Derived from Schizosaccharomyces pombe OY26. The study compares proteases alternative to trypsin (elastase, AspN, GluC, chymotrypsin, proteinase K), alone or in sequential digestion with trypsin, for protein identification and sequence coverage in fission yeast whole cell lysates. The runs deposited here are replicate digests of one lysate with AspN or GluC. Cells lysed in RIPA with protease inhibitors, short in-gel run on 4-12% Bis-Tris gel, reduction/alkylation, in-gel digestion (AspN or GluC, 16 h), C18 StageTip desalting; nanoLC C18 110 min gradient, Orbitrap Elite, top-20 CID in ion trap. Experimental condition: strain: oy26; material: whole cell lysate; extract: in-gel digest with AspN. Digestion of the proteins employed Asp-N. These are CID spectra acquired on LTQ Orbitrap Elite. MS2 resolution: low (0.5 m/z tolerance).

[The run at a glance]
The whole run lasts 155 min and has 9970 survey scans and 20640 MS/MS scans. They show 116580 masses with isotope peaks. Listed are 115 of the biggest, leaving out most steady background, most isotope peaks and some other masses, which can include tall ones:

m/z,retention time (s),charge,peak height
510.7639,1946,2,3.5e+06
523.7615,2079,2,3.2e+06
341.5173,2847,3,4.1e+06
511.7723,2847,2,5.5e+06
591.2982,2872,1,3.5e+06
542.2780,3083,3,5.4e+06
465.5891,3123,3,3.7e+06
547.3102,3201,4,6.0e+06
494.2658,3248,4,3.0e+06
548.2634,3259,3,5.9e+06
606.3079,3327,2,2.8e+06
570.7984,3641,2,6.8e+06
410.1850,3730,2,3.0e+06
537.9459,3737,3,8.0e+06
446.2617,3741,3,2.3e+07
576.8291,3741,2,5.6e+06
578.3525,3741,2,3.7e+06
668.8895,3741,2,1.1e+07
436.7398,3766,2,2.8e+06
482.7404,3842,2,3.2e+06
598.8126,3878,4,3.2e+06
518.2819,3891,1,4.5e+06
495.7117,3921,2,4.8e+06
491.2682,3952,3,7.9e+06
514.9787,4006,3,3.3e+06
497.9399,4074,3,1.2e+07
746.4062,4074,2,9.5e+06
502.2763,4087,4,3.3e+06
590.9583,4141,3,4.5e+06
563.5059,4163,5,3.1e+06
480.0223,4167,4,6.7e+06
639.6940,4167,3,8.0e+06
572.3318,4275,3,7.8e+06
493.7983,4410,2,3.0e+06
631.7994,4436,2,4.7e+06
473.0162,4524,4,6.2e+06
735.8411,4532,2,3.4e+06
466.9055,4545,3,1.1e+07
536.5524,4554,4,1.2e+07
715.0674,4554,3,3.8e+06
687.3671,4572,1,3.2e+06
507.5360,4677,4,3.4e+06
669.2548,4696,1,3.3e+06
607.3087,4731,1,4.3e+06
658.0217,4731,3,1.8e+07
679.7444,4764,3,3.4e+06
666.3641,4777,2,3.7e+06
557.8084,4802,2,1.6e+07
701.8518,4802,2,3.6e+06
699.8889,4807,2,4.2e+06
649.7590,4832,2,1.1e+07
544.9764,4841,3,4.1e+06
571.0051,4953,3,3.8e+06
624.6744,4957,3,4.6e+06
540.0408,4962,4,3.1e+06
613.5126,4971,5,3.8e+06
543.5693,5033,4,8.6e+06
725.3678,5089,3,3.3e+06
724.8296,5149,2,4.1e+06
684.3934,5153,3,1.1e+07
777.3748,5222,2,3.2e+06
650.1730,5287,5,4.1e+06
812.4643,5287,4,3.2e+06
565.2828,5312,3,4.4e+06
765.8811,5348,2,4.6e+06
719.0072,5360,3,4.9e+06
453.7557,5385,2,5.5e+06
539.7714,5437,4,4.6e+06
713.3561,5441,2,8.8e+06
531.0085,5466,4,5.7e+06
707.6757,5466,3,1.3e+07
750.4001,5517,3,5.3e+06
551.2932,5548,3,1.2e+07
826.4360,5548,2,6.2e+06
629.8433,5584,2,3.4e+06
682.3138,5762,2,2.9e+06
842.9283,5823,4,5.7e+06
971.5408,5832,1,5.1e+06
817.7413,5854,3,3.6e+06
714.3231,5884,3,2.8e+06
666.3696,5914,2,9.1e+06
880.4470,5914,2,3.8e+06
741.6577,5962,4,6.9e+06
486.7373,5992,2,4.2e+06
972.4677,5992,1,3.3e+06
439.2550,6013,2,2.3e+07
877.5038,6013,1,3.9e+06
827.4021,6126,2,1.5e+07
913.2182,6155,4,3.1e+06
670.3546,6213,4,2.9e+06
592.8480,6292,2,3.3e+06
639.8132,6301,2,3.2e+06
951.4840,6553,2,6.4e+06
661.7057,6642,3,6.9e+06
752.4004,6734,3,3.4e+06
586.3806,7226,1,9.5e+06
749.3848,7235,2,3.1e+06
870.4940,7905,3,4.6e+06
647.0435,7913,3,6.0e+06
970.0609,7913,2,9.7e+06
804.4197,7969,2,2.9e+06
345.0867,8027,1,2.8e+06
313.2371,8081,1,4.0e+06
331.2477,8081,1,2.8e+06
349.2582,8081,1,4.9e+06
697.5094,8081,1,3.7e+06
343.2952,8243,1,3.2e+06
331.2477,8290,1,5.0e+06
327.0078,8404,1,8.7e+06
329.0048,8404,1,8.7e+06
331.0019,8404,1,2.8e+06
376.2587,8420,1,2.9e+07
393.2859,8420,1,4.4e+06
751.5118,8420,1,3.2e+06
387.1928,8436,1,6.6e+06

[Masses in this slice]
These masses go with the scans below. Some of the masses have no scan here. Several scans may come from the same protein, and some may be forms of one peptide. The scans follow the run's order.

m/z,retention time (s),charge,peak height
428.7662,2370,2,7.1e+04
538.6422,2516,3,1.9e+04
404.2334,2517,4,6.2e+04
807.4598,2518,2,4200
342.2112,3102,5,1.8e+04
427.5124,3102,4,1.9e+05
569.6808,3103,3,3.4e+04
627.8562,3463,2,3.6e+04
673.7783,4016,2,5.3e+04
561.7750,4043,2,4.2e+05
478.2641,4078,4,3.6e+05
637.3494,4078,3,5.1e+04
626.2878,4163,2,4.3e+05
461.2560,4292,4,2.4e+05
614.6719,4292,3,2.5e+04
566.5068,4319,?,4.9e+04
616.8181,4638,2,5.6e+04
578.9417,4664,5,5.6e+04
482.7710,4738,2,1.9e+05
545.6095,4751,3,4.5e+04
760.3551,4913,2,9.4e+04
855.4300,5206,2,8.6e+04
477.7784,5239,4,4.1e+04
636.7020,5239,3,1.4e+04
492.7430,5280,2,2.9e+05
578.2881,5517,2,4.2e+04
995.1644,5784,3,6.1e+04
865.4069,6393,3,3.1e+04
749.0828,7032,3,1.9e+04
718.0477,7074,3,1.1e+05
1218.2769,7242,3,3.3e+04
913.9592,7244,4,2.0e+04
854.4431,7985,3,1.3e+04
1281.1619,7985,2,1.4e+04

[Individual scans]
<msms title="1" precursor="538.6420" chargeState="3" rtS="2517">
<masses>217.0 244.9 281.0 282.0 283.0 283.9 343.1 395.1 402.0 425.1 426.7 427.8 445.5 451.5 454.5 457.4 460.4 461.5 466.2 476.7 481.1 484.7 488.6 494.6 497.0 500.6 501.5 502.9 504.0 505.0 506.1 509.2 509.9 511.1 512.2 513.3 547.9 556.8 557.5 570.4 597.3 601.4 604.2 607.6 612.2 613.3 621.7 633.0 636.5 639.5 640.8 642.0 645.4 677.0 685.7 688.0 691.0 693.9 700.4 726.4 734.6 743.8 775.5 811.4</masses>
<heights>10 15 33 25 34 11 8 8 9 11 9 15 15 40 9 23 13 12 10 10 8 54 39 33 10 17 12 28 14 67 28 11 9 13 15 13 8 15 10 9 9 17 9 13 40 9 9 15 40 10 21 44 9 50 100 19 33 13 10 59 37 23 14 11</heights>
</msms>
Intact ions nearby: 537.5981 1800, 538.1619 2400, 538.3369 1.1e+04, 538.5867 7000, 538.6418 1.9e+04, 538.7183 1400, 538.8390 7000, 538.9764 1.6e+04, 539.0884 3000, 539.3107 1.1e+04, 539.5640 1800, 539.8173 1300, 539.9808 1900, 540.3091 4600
Call: DESGLHRLFVKGKK (confidence 99%)
Protein: tRNA-aminoacylation cofactor arc1 (SPAC30C2.04, Q9P6K7)
Fragment ions:
- 244.9: b2
- 460.4: y4
- 488.6: y8++
- 556.8: y9++
- 642.0: y11++ or b11++
- 685.7: y12++
- 734.6: b13++

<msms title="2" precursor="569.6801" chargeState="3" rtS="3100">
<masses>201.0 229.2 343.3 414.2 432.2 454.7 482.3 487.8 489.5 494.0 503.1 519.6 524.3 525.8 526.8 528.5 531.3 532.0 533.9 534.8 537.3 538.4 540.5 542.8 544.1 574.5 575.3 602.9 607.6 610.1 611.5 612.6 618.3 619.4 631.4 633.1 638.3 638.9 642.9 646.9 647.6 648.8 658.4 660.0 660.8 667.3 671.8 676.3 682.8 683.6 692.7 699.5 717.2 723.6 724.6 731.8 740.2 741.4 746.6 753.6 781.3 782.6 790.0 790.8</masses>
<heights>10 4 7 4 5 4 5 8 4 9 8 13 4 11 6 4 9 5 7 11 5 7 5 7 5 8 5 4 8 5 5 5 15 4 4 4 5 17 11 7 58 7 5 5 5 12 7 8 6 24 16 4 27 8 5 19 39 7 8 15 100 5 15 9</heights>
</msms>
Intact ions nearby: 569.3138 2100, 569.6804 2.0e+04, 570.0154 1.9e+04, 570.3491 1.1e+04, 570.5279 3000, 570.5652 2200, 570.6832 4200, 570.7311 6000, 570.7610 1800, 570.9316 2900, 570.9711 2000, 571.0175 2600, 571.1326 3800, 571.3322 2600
Call: DLNAPKIQRPSVIKK (confidence 99%)
Protein: tRNA-aminoacylation cofactor arc1 (SPAC30C2.04, Q9P6K7)
Fragment ions:
- 201.0: a2
- 229.2: b2
- 343.3: b3
- 414.2: b4
- 494.0: y13+++ or b5-NH3
- 534.8: y9++
- 574.5: y5
- 647.6: y11++
- 717.2: b13++
- 740.2: y13++
- 781.3: b14++

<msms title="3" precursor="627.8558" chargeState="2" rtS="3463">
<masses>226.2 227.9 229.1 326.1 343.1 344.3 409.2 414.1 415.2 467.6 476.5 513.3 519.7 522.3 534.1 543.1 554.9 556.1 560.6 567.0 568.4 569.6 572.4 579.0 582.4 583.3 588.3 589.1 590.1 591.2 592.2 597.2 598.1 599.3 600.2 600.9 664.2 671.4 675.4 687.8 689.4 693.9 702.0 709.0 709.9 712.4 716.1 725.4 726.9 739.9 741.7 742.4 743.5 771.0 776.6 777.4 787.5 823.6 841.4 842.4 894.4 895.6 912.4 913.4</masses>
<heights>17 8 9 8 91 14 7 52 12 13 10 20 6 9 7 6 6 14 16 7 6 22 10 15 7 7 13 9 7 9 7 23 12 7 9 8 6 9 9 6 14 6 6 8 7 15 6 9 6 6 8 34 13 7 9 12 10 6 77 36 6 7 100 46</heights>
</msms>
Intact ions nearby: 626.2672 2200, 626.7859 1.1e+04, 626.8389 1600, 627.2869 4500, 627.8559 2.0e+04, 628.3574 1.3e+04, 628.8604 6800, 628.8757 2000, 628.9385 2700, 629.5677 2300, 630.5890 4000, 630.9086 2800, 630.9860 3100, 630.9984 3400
Call: VAKQESVVAPQV (confidence 99%)
Protein: ER protein translocation subcomplex subunit sec67 (sec67, O14085)
Fragment ions:
- 326.1: y3-NH3
- 343.1: y3
- 409.2: b4-H2O
- 414.1: y4
- 415.2: y4 iso1
- 513.3: y5
- 556.1: b5
- 742.4: b7
- 743.5: b7 iso1
- 841.4: b8
- 842.4: b8 iso1
- 894.4: b9-H2O
- 912.4: b9
- 913.4: b9 iso1

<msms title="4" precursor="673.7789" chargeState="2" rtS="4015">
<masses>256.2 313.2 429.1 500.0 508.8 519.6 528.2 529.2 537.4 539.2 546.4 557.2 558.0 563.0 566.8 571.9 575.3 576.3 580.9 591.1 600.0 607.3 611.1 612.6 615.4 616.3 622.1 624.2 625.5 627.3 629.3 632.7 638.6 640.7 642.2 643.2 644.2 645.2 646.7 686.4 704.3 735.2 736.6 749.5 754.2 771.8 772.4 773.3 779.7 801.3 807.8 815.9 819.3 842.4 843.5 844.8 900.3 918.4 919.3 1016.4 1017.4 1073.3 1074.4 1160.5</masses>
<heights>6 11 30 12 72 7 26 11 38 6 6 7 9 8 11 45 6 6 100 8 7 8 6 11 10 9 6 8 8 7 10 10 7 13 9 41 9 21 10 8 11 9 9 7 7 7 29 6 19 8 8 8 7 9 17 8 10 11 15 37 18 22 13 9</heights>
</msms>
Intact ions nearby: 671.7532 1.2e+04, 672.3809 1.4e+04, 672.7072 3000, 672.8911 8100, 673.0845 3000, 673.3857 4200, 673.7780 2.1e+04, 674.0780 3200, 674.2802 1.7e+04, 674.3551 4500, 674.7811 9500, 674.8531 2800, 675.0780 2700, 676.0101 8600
Call: DASGPFEDVGHSE (confidence 99%)
Protein: Probable cytochrome b5 2 (oca8, Q9USM6)
Fragment ions:
- 256.2: b3-H2O
- 313.2: y6-H2O++ or b4-H2O
- 429.1: y4
- 508.8: y9++
- 528.2: y5
- 529.2: y5 iso1
- 537.4: y10++
- 557.2: b6-H2O
- 571.9: y11-H2O++
- 575.3: b6
- 580.9: y11++
- 643.2: y6
- 644.2: y6 iso1
- 686.4: b7-H2O
- 704.3: b7
- 754.2: y7-H2O
- 801.3: b8-H2O
- 819.3: b8
- 900.3: b9-H2O
- 918.4: b9
- 919.3: y8
- 1016.4: y9
- 1017.4: y9 iso1
- 1073.3: y10
- 1074.4: y10 iso1
- 1160.5: y11

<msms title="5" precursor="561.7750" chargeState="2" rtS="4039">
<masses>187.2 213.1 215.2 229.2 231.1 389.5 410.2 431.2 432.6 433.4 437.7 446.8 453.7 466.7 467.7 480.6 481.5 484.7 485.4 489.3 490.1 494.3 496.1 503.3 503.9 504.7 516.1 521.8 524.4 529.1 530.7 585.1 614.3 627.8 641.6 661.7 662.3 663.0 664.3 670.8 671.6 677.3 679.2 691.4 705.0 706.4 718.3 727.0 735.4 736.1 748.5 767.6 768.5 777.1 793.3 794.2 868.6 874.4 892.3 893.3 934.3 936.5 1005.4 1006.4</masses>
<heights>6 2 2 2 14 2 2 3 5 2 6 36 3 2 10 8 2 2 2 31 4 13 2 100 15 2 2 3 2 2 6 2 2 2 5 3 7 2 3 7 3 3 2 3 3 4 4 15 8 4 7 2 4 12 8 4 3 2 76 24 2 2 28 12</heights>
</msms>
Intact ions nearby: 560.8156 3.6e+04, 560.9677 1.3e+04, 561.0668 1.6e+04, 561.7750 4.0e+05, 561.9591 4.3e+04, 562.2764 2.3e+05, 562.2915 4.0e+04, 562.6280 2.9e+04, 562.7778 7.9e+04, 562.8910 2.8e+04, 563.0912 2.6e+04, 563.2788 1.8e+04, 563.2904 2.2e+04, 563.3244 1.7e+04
Call: DAHPGGEEVLV (confidence 98%)
Protein: Probable cytochrome b5 2 (oca8, Q9USM6)
Fragment ions:
- 213.1: y2-H2O
- 231.1: y2
- 446.8: b9++
- 494.3: b10-H2O++
- 503.3: b10++
- 664.3: b7
- 793.3: b8
- 794.2: b8 iso1
- 874.4: b9-H2O
- 892.3: b9
- 893.3: b9 iso1
- 1005.4: b10
- 1006.4: b10 iso1

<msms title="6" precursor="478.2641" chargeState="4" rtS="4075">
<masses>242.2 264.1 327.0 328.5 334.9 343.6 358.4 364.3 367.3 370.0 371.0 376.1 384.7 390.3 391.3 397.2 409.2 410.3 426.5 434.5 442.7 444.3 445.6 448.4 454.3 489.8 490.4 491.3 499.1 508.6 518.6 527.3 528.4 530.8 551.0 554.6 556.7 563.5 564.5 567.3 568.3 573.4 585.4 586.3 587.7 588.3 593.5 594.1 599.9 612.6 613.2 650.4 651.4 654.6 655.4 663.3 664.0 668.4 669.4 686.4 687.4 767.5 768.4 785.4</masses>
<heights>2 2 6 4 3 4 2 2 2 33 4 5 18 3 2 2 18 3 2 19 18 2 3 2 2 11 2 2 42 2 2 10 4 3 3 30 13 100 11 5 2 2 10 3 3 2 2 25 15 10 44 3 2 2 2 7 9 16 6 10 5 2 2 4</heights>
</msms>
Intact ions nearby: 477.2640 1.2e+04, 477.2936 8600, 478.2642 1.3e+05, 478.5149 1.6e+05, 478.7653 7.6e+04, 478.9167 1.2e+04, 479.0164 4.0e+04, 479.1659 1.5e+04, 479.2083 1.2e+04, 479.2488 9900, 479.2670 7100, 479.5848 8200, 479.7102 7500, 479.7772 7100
Call: [+42.0106]-AEKTITVEEVLKHNTR (confidence 99%)
Protein: Probable cytochrome b5 2 (oca8, Q9USM6)
Fragment ions:
- 390.3: y3
- 409.2: y10+++
- 434.5: y7++
- 442.7: y11+++
- 489.8: y8-H2O++
- 499.1: y8++
- 527.3: y4
- 528.4: y4 iso1
- 556.7: y14+++
- 563.5: y9++
- 585.4: b5
- 586.3: b5 iso1
- 599.9: y15+++
- 613.2: y10++
- 668.4: b6-H2O
- 686.4: b6
- 687.4: b6 iso1
- 767.5: b7-H2O
- 785.4: b7

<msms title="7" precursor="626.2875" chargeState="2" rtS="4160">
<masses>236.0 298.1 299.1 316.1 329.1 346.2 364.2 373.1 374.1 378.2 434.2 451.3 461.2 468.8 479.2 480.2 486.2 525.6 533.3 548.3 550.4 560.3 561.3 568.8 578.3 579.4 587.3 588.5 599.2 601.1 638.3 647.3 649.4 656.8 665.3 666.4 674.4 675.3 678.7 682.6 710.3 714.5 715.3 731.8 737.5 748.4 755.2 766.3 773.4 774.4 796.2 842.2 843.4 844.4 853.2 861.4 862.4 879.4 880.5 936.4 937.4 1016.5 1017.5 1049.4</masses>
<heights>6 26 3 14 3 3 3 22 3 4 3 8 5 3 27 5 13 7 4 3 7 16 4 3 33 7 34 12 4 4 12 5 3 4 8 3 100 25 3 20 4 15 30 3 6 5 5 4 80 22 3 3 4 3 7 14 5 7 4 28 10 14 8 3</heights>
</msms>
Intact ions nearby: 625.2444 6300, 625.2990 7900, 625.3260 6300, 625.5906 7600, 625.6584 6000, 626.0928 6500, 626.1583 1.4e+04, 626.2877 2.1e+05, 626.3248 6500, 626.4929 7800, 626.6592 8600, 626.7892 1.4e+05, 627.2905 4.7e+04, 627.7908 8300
Call: DSLYVSTIHC[+57.0215]G (confidence 99%)
Protein: tRNA-aminoacylation cofactor arc1 (SPAC30C2.04, Q9P6K7)
Fragment ions:
- 236.0: y2
- 298.1: b3-H2O
- 316.1: b3
- 373.1: y3
- 374.1: y3 iso1
- 451.3: a4
- 461.2: b4-H2O
- 468.8: y8++
- 479.2: b4
- 480.2: b4 iso1
- 486.2: y4
- 560.3: b5-H2O
- 561.3: b5-H2O iso1
- 568.8: y10++
- 578.3: b5
- 579.4: b5 iso1
- 587.3: y5
- 647.3: b6-H2O
- 665.3: b6
- 666.4: b6 iso1
- 674.4: y6
- 675.3: y6 iso1
- 748.4: b7-H2O
- 766.3: b7
- 773.4: y7
- 774.4: y7 iso1
- 861.4: b8-H2O
- 862.4: b8-H2O iso1
- 879.4: b8
- 880.5: b8 iso1
- 936.4: y8
- 937.4: y8 iso1
- 1016.5: b9
- 1017.5: b9 iso1
- 1049.4: y9

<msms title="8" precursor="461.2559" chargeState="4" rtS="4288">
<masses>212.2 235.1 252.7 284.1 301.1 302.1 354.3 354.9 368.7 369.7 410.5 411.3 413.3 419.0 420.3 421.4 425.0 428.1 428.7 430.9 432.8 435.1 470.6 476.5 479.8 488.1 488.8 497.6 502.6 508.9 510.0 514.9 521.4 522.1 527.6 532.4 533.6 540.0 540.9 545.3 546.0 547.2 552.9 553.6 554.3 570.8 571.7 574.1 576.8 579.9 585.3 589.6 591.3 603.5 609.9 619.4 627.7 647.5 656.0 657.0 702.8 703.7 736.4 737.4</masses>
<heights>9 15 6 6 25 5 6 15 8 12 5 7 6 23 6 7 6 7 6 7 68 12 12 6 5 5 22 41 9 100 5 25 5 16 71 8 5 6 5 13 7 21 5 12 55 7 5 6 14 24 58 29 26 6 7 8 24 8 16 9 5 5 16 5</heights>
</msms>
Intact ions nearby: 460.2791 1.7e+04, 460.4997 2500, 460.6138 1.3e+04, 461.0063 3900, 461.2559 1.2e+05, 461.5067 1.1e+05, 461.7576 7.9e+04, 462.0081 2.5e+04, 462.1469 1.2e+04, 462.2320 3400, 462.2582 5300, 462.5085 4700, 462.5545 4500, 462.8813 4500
Call: DFRIGFIEKAVKHPNA (confidence 99%)
Protein: tRNA-aminoacylation cofactor arc1 (SPAC30C2.04, Q9P6K7)
Fragment ions:
- 235.1: a2
- 301.1: y3
- 369.7: y10+++ or b9+++
- 432.8: y8++
- 497.6: y9++
- 514.9: b13+++
- 527.6: y14+++
- 532.4: b4
- 585.3: b15+++
- 589.6: b10++
- 627.7: y11++
- 656.0: y12++
- 736.4: y7 or b6

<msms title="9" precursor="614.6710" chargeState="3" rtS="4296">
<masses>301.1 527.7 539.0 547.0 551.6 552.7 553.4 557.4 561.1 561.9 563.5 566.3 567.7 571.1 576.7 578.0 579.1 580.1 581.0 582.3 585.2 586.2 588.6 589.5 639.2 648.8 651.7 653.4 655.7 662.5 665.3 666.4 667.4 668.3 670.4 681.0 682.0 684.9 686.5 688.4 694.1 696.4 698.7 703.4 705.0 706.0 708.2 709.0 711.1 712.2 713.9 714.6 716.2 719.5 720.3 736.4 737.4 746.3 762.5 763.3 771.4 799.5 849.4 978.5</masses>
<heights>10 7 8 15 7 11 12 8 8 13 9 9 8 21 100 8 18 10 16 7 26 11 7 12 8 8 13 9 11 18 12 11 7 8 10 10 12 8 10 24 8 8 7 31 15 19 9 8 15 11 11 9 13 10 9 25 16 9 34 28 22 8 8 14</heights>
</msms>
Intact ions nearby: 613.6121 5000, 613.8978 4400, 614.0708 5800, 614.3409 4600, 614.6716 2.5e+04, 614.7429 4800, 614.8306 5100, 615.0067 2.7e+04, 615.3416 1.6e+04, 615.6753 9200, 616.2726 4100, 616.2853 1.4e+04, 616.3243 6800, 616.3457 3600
Call: DFRIGFIEKAVKHPNA (confidence 99%)
Protein: tRNA-aminoacylation cofactor arc1 (SPAC30C2.04, Q9P6K7)
Fragment ions:
- 301.1: y3
- 566.3: y5
- 576.7: y15+++
- 589.5: b10++
- 665.3: y6
- 736.4: y7 or b6
- 762.5: b13-H2O++
- 771.4: b13++
- 849.4: b7
- 978.5: b8

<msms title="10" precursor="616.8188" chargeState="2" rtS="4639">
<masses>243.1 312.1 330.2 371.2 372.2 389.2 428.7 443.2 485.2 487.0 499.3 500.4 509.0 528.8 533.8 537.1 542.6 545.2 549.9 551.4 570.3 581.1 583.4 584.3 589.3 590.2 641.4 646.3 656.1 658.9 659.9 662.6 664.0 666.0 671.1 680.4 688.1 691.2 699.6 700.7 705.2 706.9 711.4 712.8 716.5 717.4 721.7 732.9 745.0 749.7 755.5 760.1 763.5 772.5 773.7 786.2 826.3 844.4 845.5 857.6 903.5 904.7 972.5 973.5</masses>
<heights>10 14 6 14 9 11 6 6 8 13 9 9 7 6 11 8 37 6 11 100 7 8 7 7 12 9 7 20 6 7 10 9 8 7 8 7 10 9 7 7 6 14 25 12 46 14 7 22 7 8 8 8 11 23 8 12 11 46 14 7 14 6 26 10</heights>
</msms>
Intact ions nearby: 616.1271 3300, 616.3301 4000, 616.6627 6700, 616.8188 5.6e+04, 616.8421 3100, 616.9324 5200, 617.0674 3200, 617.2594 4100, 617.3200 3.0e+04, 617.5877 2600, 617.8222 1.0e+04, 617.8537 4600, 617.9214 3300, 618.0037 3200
Call: DTIMRVQQEL (confidence 99%)
Protein: Synaptobrevin homolog ykt6 (ykt6, O60073)
Fragment ions:
- 312.1: b3-H2O
- 330.2: b3
- 371.2: y3-H2O
- 389.2: y3
- 443.2: b4-H2O
- 499.3: y4-H2O
- 509.0: y8++
- 551.4: b9++
- 589.3: a5
- 716.5: b6
- 717.4: b6 iso1
- 755.5: y6-NH3
- 772.5: y6
- 773.7: y6 iso1
- 844.4: b7
- 845.5: b7 iso1
- 903.5: y7
- 972.5: b8
- 973.5: b8 iso1

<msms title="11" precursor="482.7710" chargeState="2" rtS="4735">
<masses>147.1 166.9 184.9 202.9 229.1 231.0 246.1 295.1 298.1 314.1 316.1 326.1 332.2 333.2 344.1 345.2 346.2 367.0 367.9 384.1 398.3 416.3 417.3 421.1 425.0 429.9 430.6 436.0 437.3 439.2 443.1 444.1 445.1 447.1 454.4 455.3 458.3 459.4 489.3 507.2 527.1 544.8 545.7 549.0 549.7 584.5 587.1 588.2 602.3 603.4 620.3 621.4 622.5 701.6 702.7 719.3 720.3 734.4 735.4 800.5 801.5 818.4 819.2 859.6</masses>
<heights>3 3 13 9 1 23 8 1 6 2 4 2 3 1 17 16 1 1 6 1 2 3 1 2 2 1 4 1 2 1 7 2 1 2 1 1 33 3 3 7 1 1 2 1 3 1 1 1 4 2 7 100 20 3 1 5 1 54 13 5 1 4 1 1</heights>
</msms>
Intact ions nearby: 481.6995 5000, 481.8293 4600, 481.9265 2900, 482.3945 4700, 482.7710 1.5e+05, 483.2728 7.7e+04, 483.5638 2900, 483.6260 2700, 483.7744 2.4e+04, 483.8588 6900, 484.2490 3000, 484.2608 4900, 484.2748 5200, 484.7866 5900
Call: DDLYIVVK (confidence 99%)
Protein: Probable cytochrome b5 2 (oca8, Q9USM6)
Fragment ions:
- 147.1: y1
- 202.9: a2
- 231.0: b2
- 246.1: y2
- 316.1: a3
- 326.1: b3-H2O
- 344.1: b3
- 345.2: y3
- 367.9: y6++
- 458.3: y4
- 459.4: y4 iso1
- 489.3: b4-H2O
- 507.2: b4
- 602.3: b5-H2O
- 603.4: b5-H2O iso1
- 620.3: b5
- 621.4: y5
- 622.5: y5 iso1
- 719.3: b6
- 720.3: b6 iso1
- 734.4: y6
- 735.4: y6 iso1
- 800.5: b7-H2O
- 801.5: b7-H2O iso1
- 818.4: b7
- 819.2: b7 iso1

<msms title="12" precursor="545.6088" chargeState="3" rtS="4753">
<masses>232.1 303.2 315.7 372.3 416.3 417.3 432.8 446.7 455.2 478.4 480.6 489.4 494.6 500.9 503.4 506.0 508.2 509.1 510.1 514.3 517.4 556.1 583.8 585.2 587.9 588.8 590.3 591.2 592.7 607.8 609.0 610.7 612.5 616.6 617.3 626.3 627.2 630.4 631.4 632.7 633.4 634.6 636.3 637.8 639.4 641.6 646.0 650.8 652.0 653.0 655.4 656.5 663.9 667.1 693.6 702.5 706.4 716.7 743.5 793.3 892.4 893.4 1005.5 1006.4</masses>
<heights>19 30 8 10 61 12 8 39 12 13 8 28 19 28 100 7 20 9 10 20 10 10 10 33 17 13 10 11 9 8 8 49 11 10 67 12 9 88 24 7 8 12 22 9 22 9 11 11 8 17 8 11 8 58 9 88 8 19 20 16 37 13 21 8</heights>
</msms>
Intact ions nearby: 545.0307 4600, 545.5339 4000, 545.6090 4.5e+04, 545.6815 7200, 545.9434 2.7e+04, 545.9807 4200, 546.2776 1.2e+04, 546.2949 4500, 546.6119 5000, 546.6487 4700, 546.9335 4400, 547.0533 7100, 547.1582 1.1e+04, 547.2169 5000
Relative to scan 5, this peptide measures about 512.27 Da heavier. Recurring here: that scan's b8, b9, b9++, b10 and b10++. Moved by the same mass: that scan's y2 to 743.5 (y7 here).
Call: DAHPGGEEVLVDLAGR (confidence 99%)
Protein: Probable cytochrome b5 2 (oca8, Q9USM6)
Fragment ions:
- 232.1: y2
- 303.2: y3
- 315.7: y6++
- 372.3: y7++
- 416.3: y4
- 417.3: y4 iso1
- 446.7: b9++
- 503.4: b10++
- 514.3: y5-NH3
- 607.8: y12++
- 610.7: b12++
- 630.4: y6
- 631.4: y6 iso1
- 636.3: a7
- 656.5: y13++
- 667.1: b13++
- 693.6: b14-H2O++
- 702.5: b14++
- 743.5: y7
- 793.3: b8
- 892.4: b9
- 893.4: b9 iso1
- 1005.5: b10
- 1006.4: b10 iso1

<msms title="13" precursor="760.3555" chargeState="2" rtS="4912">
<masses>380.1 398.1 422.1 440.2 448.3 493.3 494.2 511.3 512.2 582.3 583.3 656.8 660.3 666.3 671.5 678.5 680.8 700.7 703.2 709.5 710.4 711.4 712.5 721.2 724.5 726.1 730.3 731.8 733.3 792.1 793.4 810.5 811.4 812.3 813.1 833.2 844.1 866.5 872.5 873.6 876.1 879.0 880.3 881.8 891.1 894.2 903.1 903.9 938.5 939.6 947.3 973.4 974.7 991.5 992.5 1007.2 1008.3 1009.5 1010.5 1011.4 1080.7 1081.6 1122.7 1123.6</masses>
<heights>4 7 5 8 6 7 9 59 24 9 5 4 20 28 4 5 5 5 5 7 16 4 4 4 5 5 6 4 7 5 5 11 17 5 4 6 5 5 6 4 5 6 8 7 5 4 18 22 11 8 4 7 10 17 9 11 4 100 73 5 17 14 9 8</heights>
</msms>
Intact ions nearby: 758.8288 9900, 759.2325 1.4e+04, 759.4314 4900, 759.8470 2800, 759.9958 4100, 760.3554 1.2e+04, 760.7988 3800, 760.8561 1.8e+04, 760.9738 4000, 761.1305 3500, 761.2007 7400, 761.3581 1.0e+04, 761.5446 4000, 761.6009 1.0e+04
Call: DGPQLPTTGAAAGGSGY (confidence 90%)
Protein: Probable cytochrome b5 2 (oca8, Q9USM6)
Fragment ions:
- 380.1: b4-H2O
- 398.1: b4
- 422.1: y5-H2O
- 440.2: y5
- 494.2: b5-NH3
- 511.3: y6 or b5
- 582.3: y7
- 709.5: b7
- 710.4: y9
- 711.4: y9 iso1
- 810.5: b8
- 811.4: y10
- 812.3: y10 iso1
- 938.5: b10
- 939.6: b10 iso1
- 991.5: b11-H2O or y12-H2O
- 1009.5: y12
- 1010.5: y12 iso1
- 1080.7: b12
- 1081.6: b12 iso1
- 1122.7: y13

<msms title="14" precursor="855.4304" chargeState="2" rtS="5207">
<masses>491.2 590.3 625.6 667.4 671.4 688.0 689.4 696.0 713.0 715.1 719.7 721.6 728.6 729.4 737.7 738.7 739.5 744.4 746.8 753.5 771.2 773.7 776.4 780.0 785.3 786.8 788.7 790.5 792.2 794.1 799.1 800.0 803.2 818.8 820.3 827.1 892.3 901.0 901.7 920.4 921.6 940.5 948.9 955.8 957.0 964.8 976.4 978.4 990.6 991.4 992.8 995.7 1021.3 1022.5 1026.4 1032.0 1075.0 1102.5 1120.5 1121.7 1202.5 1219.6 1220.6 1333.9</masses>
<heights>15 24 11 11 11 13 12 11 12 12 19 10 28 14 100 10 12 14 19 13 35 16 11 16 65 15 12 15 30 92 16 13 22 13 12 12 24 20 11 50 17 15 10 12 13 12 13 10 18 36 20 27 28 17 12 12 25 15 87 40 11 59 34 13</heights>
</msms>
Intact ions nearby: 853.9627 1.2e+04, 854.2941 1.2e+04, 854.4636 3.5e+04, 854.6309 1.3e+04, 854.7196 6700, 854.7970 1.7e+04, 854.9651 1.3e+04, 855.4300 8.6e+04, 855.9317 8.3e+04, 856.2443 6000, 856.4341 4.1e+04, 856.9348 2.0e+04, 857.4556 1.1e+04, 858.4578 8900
Call: DLGFC[+57.0215]KAQTVVNGTLS (confidence 99%)
Protein: tRNA-aminoacylation cofactor arc1 (SPAC30C2.04, Q9P6K7)
Fragment ions:
- 491.2: y5
- 590.3: y6
- 689.4: y7
- 713.0: y13++
- 790.5: y8
- 792.2: b7
- 920.4: b8
- 1021.3: b9
- 1022.5: b9 iso1
- 1102.5: b10-H2O
- 1120.5: b10
- 1121.7: b10 iso1
- 1202.5: b11-NH3
- 1219.6: b11
- 1220.6: b11 iso1

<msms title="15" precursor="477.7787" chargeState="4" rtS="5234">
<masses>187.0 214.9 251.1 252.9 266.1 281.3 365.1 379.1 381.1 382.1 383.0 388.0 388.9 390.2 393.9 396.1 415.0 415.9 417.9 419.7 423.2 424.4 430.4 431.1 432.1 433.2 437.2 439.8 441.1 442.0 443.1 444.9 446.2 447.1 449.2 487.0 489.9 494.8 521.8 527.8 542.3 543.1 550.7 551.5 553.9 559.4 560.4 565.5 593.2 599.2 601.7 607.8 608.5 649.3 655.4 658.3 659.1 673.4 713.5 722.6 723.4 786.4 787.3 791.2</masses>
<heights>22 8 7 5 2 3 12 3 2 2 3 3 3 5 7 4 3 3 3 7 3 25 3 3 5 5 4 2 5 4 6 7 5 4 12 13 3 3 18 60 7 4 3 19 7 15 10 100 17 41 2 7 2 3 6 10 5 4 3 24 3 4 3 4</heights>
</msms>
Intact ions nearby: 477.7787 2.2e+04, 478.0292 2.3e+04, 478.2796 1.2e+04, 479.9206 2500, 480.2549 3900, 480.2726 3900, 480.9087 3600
Call: DVLHKTIESVLARGEKL (confidence 99%)
Protein: Synaptobrevin homolog ykt6 (ykt6, O60073)
Fragment ions:
- 187.0: a2
- 446.2: y4
- 487.0: y9++
- 521.8: y14-H2O+++
- 527.8: y14+++
- 551.5: y10++
- 565.5: y15+++
- 593.2: b5 or b16+++
- 599.2: y11-H2O++ or y11-NH3++
- 658.3: y12++
- 673.4: y6
- 722.6: y13++
- 786.4: y7

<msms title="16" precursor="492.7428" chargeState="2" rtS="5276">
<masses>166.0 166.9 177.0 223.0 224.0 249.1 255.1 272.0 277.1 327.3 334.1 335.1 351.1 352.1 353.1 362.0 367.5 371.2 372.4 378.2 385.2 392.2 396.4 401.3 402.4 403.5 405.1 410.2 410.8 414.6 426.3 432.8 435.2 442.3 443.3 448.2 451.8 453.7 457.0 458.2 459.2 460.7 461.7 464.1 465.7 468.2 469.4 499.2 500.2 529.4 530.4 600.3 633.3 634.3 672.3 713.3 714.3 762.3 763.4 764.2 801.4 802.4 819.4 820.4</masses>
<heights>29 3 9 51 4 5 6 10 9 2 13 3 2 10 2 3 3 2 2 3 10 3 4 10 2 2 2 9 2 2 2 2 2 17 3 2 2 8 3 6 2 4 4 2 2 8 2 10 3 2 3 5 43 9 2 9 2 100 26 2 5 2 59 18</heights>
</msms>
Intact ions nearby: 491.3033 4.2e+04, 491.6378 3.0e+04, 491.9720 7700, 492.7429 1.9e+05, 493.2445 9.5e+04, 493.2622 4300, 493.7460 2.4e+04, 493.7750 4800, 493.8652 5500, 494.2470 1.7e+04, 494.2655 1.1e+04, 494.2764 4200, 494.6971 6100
Call: DRLTFEGF (confidence 99%)
Protein: tRNA-aminoacylation cofactor arc1 (SPAC30C2.04, Q9P6K7)
Fragment ions:
- 166.0: y1
- 223.0: y2
- 255.1: b2-NH3
- 272.0: b2
- 334.1: y3-H2O
- 352.1: y3
- 353.1: y3 iso1
- 385.2: b3
- 410.2: b7++
- 435.2: y7++
- 458.2: a4
- 468.2: b4-H2O
- 469.4: b4-H2O iso1
- 499.2: y4
- 500.2: y4 iso1
- 600.3: y5
- 633.3: b5
- 634.3: b5 iso1
- 713.3: y6
- 714.3: y6 iso1
- 762.3: b6
- 763.4: b6 iso1
- 801.4: b7-H2O
- 819.4: b7
- 820.4: b7 iso1

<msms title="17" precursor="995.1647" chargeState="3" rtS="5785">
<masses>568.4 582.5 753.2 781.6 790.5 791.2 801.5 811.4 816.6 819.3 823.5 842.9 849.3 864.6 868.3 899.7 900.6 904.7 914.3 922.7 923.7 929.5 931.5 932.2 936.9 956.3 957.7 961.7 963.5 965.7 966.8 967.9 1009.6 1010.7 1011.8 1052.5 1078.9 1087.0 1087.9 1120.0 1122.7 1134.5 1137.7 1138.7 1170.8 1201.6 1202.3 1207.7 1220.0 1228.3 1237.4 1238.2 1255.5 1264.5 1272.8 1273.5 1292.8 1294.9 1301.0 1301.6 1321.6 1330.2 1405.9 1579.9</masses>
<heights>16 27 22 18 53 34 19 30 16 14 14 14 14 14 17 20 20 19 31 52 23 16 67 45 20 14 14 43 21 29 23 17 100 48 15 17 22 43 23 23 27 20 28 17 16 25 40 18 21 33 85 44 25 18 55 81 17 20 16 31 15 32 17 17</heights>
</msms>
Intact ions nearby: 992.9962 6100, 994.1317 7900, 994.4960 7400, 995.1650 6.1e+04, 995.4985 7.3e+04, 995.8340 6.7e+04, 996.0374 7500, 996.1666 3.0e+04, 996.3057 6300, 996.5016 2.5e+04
Compared with scan 13, this peptide measures about 1463.78 Da heavier. The peaks in common include scan 13's y7, y10, y12 and y13.
Call: EKFYIGNLLRTEDGPQLPTTGAAAGGSGY (confidence 90%)
Protein: Probable cytochrome b5 2 (oca8, Q9USM6)
Fragment ions:
- 568.4: b4
- 582.5: y7
- 790.5: b13++
- 811.4: y10
- 819.3: b14++
- 922.7: b16-H2O++
- 931.5: b16++
- 965.7: b8
- 1009.6: y12
- 1010.7: y12 iso1
- 1087.0: b19++
- 1122.7: y13
- 1137.7: b20++
- 1228.3: b23-H2O++
- 1237.4: b23++
- 1272.8: b24++
- 1301.6: b25++
- 1579.9: b13

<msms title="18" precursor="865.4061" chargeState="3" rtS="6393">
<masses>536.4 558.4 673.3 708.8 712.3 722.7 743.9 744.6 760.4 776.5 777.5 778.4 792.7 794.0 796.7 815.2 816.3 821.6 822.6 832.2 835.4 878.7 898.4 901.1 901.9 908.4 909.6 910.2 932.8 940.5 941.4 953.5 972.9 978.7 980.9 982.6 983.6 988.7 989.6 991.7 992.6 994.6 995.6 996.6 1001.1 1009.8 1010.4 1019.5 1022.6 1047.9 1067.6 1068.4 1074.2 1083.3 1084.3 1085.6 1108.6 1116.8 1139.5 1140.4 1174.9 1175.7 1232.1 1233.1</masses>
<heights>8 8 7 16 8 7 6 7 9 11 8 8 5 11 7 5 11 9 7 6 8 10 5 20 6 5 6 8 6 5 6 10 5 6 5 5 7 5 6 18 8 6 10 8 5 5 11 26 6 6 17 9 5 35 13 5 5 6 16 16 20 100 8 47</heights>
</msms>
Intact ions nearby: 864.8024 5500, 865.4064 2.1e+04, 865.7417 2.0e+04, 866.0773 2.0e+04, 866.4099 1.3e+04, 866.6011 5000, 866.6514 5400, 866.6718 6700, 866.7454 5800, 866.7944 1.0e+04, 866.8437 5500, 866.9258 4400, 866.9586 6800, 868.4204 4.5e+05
Call: DFIQHQESVMEAANSMSMKLANI (confidence 99%)
Protein: tRNA-aminoacylation cofactor arc1 (SPAC30C2.04, Q9P6K7)
Fragment ions:
- 558.4: y5
- 708.8: b12++
- 743.9: b13++
- 760.4: b20+++
- 776.5: y7
- 898.4: b7
- 901.1: b16-H2O++
- 953.5: b17++
- 994.6: y9
- 1067.6: b9-NH3
- 1068.4: b9-NH3 iso1
- 1083.3: b19++
- 1108.6: y10
- 1139.5: b20++
- 1174.9: b21++

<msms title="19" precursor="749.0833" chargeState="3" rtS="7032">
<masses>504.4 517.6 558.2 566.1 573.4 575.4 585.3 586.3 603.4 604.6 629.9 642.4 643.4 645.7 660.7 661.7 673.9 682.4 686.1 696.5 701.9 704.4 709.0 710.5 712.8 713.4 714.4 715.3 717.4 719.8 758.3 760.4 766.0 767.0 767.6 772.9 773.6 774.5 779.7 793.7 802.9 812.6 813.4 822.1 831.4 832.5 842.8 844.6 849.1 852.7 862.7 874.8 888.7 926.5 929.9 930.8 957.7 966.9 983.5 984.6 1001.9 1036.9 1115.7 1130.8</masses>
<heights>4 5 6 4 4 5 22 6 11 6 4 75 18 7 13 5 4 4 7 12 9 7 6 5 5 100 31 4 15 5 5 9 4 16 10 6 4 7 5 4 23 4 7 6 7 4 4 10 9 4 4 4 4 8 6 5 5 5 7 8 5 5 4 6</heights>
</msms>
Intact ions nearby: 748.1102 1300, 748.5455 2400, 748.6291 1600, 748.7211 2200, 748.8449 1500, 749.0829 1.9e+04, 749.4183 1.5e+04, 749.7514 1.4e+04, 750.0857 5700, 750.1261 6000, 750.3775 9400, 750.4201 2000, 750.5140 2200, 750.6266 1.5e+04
Call: DKFIVGLALSAFGNVAGPELAR (confidence 99%)
Protein: AP-1 complex subunit gamma-1 (apl4, Q9UU81)
Fragment ions:
- 504.4: b4
- 585.3: y5
- 603.4: b5
- 642.4: y6
- 643.4: y6 iso1
- 660.7: b13++
- 696.5: y7-NH3
- 713.4: y7
- 714.4: y7 iso1
- 717.4: b14++
- 767.0: b15++
- 773.6: b7
- 802.9: b16++
- 812.6: y8
- 844.6: b8
- 926.5: y9
- 957.7: b9
- 983.5: y10
- 1115.7: b11
- 1130.8: y11

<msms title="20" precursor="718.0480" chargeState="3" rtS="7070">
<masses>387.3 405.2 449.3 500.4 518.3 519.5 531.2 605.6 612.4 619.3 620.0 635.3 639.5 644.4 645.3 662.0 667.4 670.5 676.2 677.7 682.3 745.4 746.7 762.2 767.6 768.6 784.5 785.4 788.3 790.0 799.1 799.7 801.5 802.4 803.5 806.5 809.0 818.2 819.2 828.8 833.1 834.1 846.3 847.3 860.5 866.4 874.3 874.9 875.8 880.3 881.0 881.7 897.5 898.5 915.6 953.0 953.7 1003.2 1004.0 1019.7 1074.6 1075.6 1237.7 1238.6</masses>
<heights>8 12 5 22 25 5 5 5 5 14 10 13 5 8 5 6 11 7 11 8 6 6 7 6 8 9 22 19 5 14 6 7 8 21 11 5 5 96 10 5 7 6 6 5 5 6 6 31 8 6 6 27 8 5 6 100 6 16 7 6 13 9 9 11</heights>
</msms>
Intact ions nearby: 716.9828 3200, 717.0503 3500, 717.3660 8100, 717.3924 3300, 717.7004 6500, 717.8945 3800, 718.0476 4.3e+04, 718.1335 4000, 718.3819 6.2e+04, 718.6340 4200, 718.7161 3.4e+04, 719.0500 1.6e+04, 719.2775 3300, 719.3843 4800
Call: DAQELLEKFYIGNLLRTE (confidence 99%)
Protein: Probable cytochrome b5 2 (oca8, Q9USM6)
Fragment ions:
- 387.3: y3-H2O
- 405.2: y3
- 518.3: y4
- 519.5: y4 iso1
- 619.3: b10++
- 635.3: b16+++
- 670.5: b6
- 676.2: b11++
- 745.4: y6
- 784.5: y7-H2O
- 802.4: y7
- 803.5: y7 iso1
- 818.2: b14++
- 874.9: b15++
- 897.5: y8-H2O
- 915.6: y8
- 953.0: b16++
- 1003.2: b17++
- 1074.6: b9
- 1075.6: b9 iso1
- 1237.7: b10

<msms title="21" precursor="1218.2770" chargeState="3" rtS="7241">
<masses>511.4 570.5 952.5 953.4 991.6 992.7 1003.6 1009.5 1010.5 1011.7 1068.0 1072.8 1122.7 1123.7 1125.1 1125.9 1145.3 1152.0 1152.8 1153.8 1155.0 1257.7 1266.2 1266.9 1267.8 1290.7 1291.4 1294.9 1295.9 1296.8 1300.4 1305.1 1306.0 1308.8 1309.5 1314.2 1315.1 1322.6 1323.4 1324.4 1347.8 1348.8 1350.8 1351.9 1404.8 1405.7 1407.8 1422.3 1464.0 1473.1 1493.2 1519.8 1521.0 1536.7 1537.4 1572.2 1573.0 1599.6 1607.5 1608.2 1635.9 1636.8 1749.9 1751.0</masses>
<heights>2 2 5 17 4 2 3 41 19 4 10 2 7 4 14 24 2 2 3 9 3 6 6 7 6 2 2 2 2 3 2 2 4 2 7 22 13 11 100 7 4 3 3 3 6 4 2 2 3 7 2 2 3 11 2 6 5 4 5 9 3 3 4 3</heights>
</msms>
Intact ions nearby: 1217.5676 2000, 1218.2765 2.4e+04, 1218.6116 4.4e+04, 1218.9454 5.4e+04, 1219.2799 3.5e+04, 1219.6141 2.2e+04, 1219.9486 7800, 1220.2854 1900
Against scan 17, this peptide measures about 669.34 Da heavier. The peaks in common include scan 17's y12 and y13. Moved by the same mass, divided by the ion's charge: scan 17's b13++ to 1125.1 (b19++ here), b14++ to 1153.8 (b20++ here), b16++ to 1266.2 (b22++ here), b24++ to 1607.5 (b30++ here), b25++ to 1635.9 (b31++ here).
Call: DAQELLEKFYIGNLLRTEDGPQLPTTGAAAGGSGY (confidence 90%)
Protein: Probable cytochrome b5 2 (oca8, Q9USM6)
Fragment ions:
- 511.4: y6
- 953.4: y20++
- 1009.5: y12
- 1010.5: y12 iso1
- 1068.0: b18++
- 1122.7: y13
- 1125.1: b19++
- 1153.8: b20++
- 1266.2: b22++
- 1322.6: b23++
- 1347.8: y15
- 1348.8: y15 iso1
- 1350.8: b11
- 1351.9: b11 iso1
- 1404.8: y16
- 1405.7: y16 iso1
- 1407.8: b12
- 1519.8: y17
- 1536.7: b28++
- 1607.5: b30++
- 1635.9: b31++
- 1749.9: y19
- 1751.0: y19 iso1

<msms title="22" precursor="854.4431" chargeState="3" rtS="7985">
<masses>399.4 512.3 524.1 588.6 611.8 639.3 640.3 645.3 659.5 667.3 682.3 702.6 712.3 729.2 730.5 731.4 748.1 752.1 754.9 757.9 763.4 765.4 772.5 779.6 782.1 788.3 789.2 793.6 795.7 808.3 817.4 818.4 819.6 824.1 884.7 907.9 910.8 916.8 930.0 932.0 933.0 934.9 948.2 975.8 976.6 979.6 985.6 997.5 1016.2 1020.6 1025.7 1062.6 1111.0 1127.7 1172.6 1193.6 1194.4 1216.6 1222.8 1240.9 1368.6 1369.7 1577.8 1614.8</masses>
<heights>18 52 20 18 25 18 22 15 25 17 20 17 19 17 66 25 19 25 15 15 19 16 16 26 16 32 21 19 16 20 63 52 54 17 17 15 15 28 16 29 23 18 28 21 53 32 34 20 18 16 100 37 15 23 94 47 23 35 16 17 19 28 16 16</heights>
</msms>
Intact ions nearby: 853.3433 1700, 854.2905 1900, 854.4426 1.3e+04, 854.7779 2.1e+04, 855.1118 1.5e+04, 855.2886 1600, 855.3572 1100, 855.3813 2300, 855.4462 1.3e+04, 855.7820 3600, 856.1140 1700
Call: DILGLFASPAPSAQPVDSLASSFASL (confidence 99%)
Protein: AP-1 complex subunit gamma-1 (apl4, Q9UU81)
Fragment ions:
- 512.3: b5
- 659.5: b6
- 682.3: y7
- 730.5: b7
- 731.4: b7 iso1
- 817.4: b8
- 985.6: b10
- 997.5: y10
- 1127.7: b23-H2O++
- 1172.6: b24++
- 1193.6: y12
- 1194.4: y12 iso1

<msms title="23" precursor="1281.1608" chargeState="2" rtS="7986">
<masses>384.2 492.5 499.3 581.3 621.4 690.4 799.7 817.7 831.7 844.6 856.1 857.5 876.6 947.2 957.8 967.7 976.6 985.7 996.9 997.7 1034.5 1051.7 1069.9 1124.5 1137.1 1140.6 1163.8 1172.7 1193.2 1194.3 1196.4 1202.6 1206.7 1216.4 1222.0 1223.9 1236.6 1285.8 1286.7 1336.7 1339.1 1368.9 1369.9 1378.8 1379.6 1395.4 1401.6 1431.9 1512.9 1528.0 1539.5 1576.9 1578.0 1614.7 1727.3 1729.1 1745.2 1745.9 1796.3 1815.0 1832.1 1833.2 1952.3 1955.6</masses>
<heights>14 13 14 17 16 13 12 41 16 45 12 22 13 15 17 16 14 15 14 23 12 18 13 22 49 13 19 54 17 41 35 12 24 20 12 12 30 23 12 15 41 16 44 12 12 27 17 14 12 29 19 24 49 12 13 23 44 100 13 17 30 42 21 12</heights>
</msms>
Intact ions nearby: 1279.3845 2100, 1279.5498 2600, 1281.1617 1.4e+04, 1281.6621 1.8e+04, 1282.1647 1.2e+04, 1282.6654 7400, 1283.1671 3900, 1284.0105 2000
Call: DILGLFASPAPSAQPVDSLASSFASL (confidence 45%)
Protein: AP-1 complex subunit gamma-1 (apl4, Q9UU81), if the peptide is right
Fragment ions:
- 799.7: b8-H2O
- 817.7: b8
- 957.8: a10
- 967.7: b10-H2O
- 985.7: b10
- 997.7: y10
- 1368.9: b14
- 1576.9: y16
- 1745.2: y18
- 1832.1: y19
- 1833.2: y19 iso1

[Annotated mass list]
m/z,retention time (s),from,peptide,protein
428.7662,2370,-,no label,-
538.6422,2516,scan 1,DESGLHRLFVKGKK,SPAC30C2.04
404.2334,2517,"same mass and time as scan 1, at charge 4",DESGLHRLFVKGKK,SPAC30C2.04
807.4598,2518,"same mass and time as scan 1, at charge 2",DESGLHRLFVKGKK,SPAC30C2.04
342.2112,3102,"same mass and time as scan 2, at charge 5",DLNAPKIQRPSVIKK,SPAC30C2.04
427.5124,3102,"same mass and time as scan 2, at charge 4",DLNAPKIQRPSVIKK,SPAC30C2.04
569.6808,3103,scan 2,DLNAPKIQRPSVIKK,SPAC30C2.04
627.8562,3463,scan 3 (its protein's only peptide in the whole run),VAKQESVVAPQV,sec67 (rests on one peptide)
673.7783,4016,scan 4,DASGPFEDVGHSE,oca8
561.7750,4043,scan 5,DAHPGGEEVLV,oca8
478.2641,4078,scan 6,[+42.0106]-AEKTITVEEVLKHNTR,oca8
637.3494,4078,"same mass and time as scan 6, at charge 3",[+42.0106]-AEKTITVEEVLKHNTR,oca8
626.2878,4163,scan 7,DSLYVSTIHC[+57.0215]G,SPAC30C2.04
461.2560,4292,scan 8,DFRIGFIEKAVKHPNA,SPAC30C2.04
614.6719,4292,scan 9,DFRIGFIEKAVKHPNA,SPAC30C2.04
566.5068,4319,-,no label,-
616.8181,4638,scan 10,DTIMRVQQEL,ykt6
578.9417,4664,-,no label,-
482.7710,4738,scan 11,DDLYIVVK,oca8
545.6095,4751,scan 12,DAHPGGEEVLVDLAGR,oca8
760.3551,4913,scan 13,DGPQLPTTGAAAGGSGY,oca8
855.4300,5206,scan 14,DLGFC[+57.0215]KAQTVVNGTLS,SPAC30C2.04
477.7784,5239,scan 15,DVLHKTIESVLARGEKL,ykt6
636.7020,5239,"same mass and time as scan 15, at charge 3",DVLHKTIESVLARGEKL,ykt6
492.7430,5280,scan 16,DRLTFEGF,SPAC30C2.04
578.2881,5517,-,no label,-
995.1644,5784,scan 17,EKFYIGNLLRTEDGPQLPTTGAAAGGSGY,oca8
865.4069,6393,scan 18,DFIQHQESVMEAANSMSMKLANI,SPAC30C2.04
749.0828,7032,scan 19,DKFIVGLALSAFGNVAGPELAR,apl4
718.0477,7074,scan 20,DAQELLEKFYIGNLLRTE,oca8
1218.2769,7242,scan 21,DAQELLEKFYIGNLLRTEDGPQLPTTGAAAGGSGY,oca8
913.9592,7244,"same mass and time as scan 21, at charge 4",DAQELLEKFYIGNLLRTEDGPQLPTTGAAAGGSGY,oca8
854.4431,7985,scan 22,DILGLFASPAPSAQPVDSLASSFASL,apl4
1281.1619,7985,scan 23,DILGLFASPAPSAQPVDSLASSFASL (only a guess),"apl4, if the peptide is right"

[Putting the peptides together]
- Scans 1, 2, 7, 8, 9, 14, 16 and 18: 7 peptides of tRNA-aminoacylation cofactor arc1 (SPAC30C2.04, Q9P6K7). These scans cover residues 178-215, 283-309, 379-386 and 421-450 of its 450 residues.
- Scans 4, 5, 6, 11, 12, 13, 17, 20 and 21: 9 peptides of Probable cytochrome b5 2 (oca8, Q9USM6). These scans cover residues 2-25 and 36-99 of its 129 residues.
- Scans 10 and 15: 2 peptides of Synaptobrevin homolog ykt6 (ykt6, O60073). These scans cover residues 136-145 and 150-166 of its 197 residues.
- Scans 19 and 22: 2 peptides of AP-1 complex subunit gamma-1 (apl4, Q9UU81). These scans cover residues 143-164 and 697-722 of its 865 residues. Scan 23 may belong here too.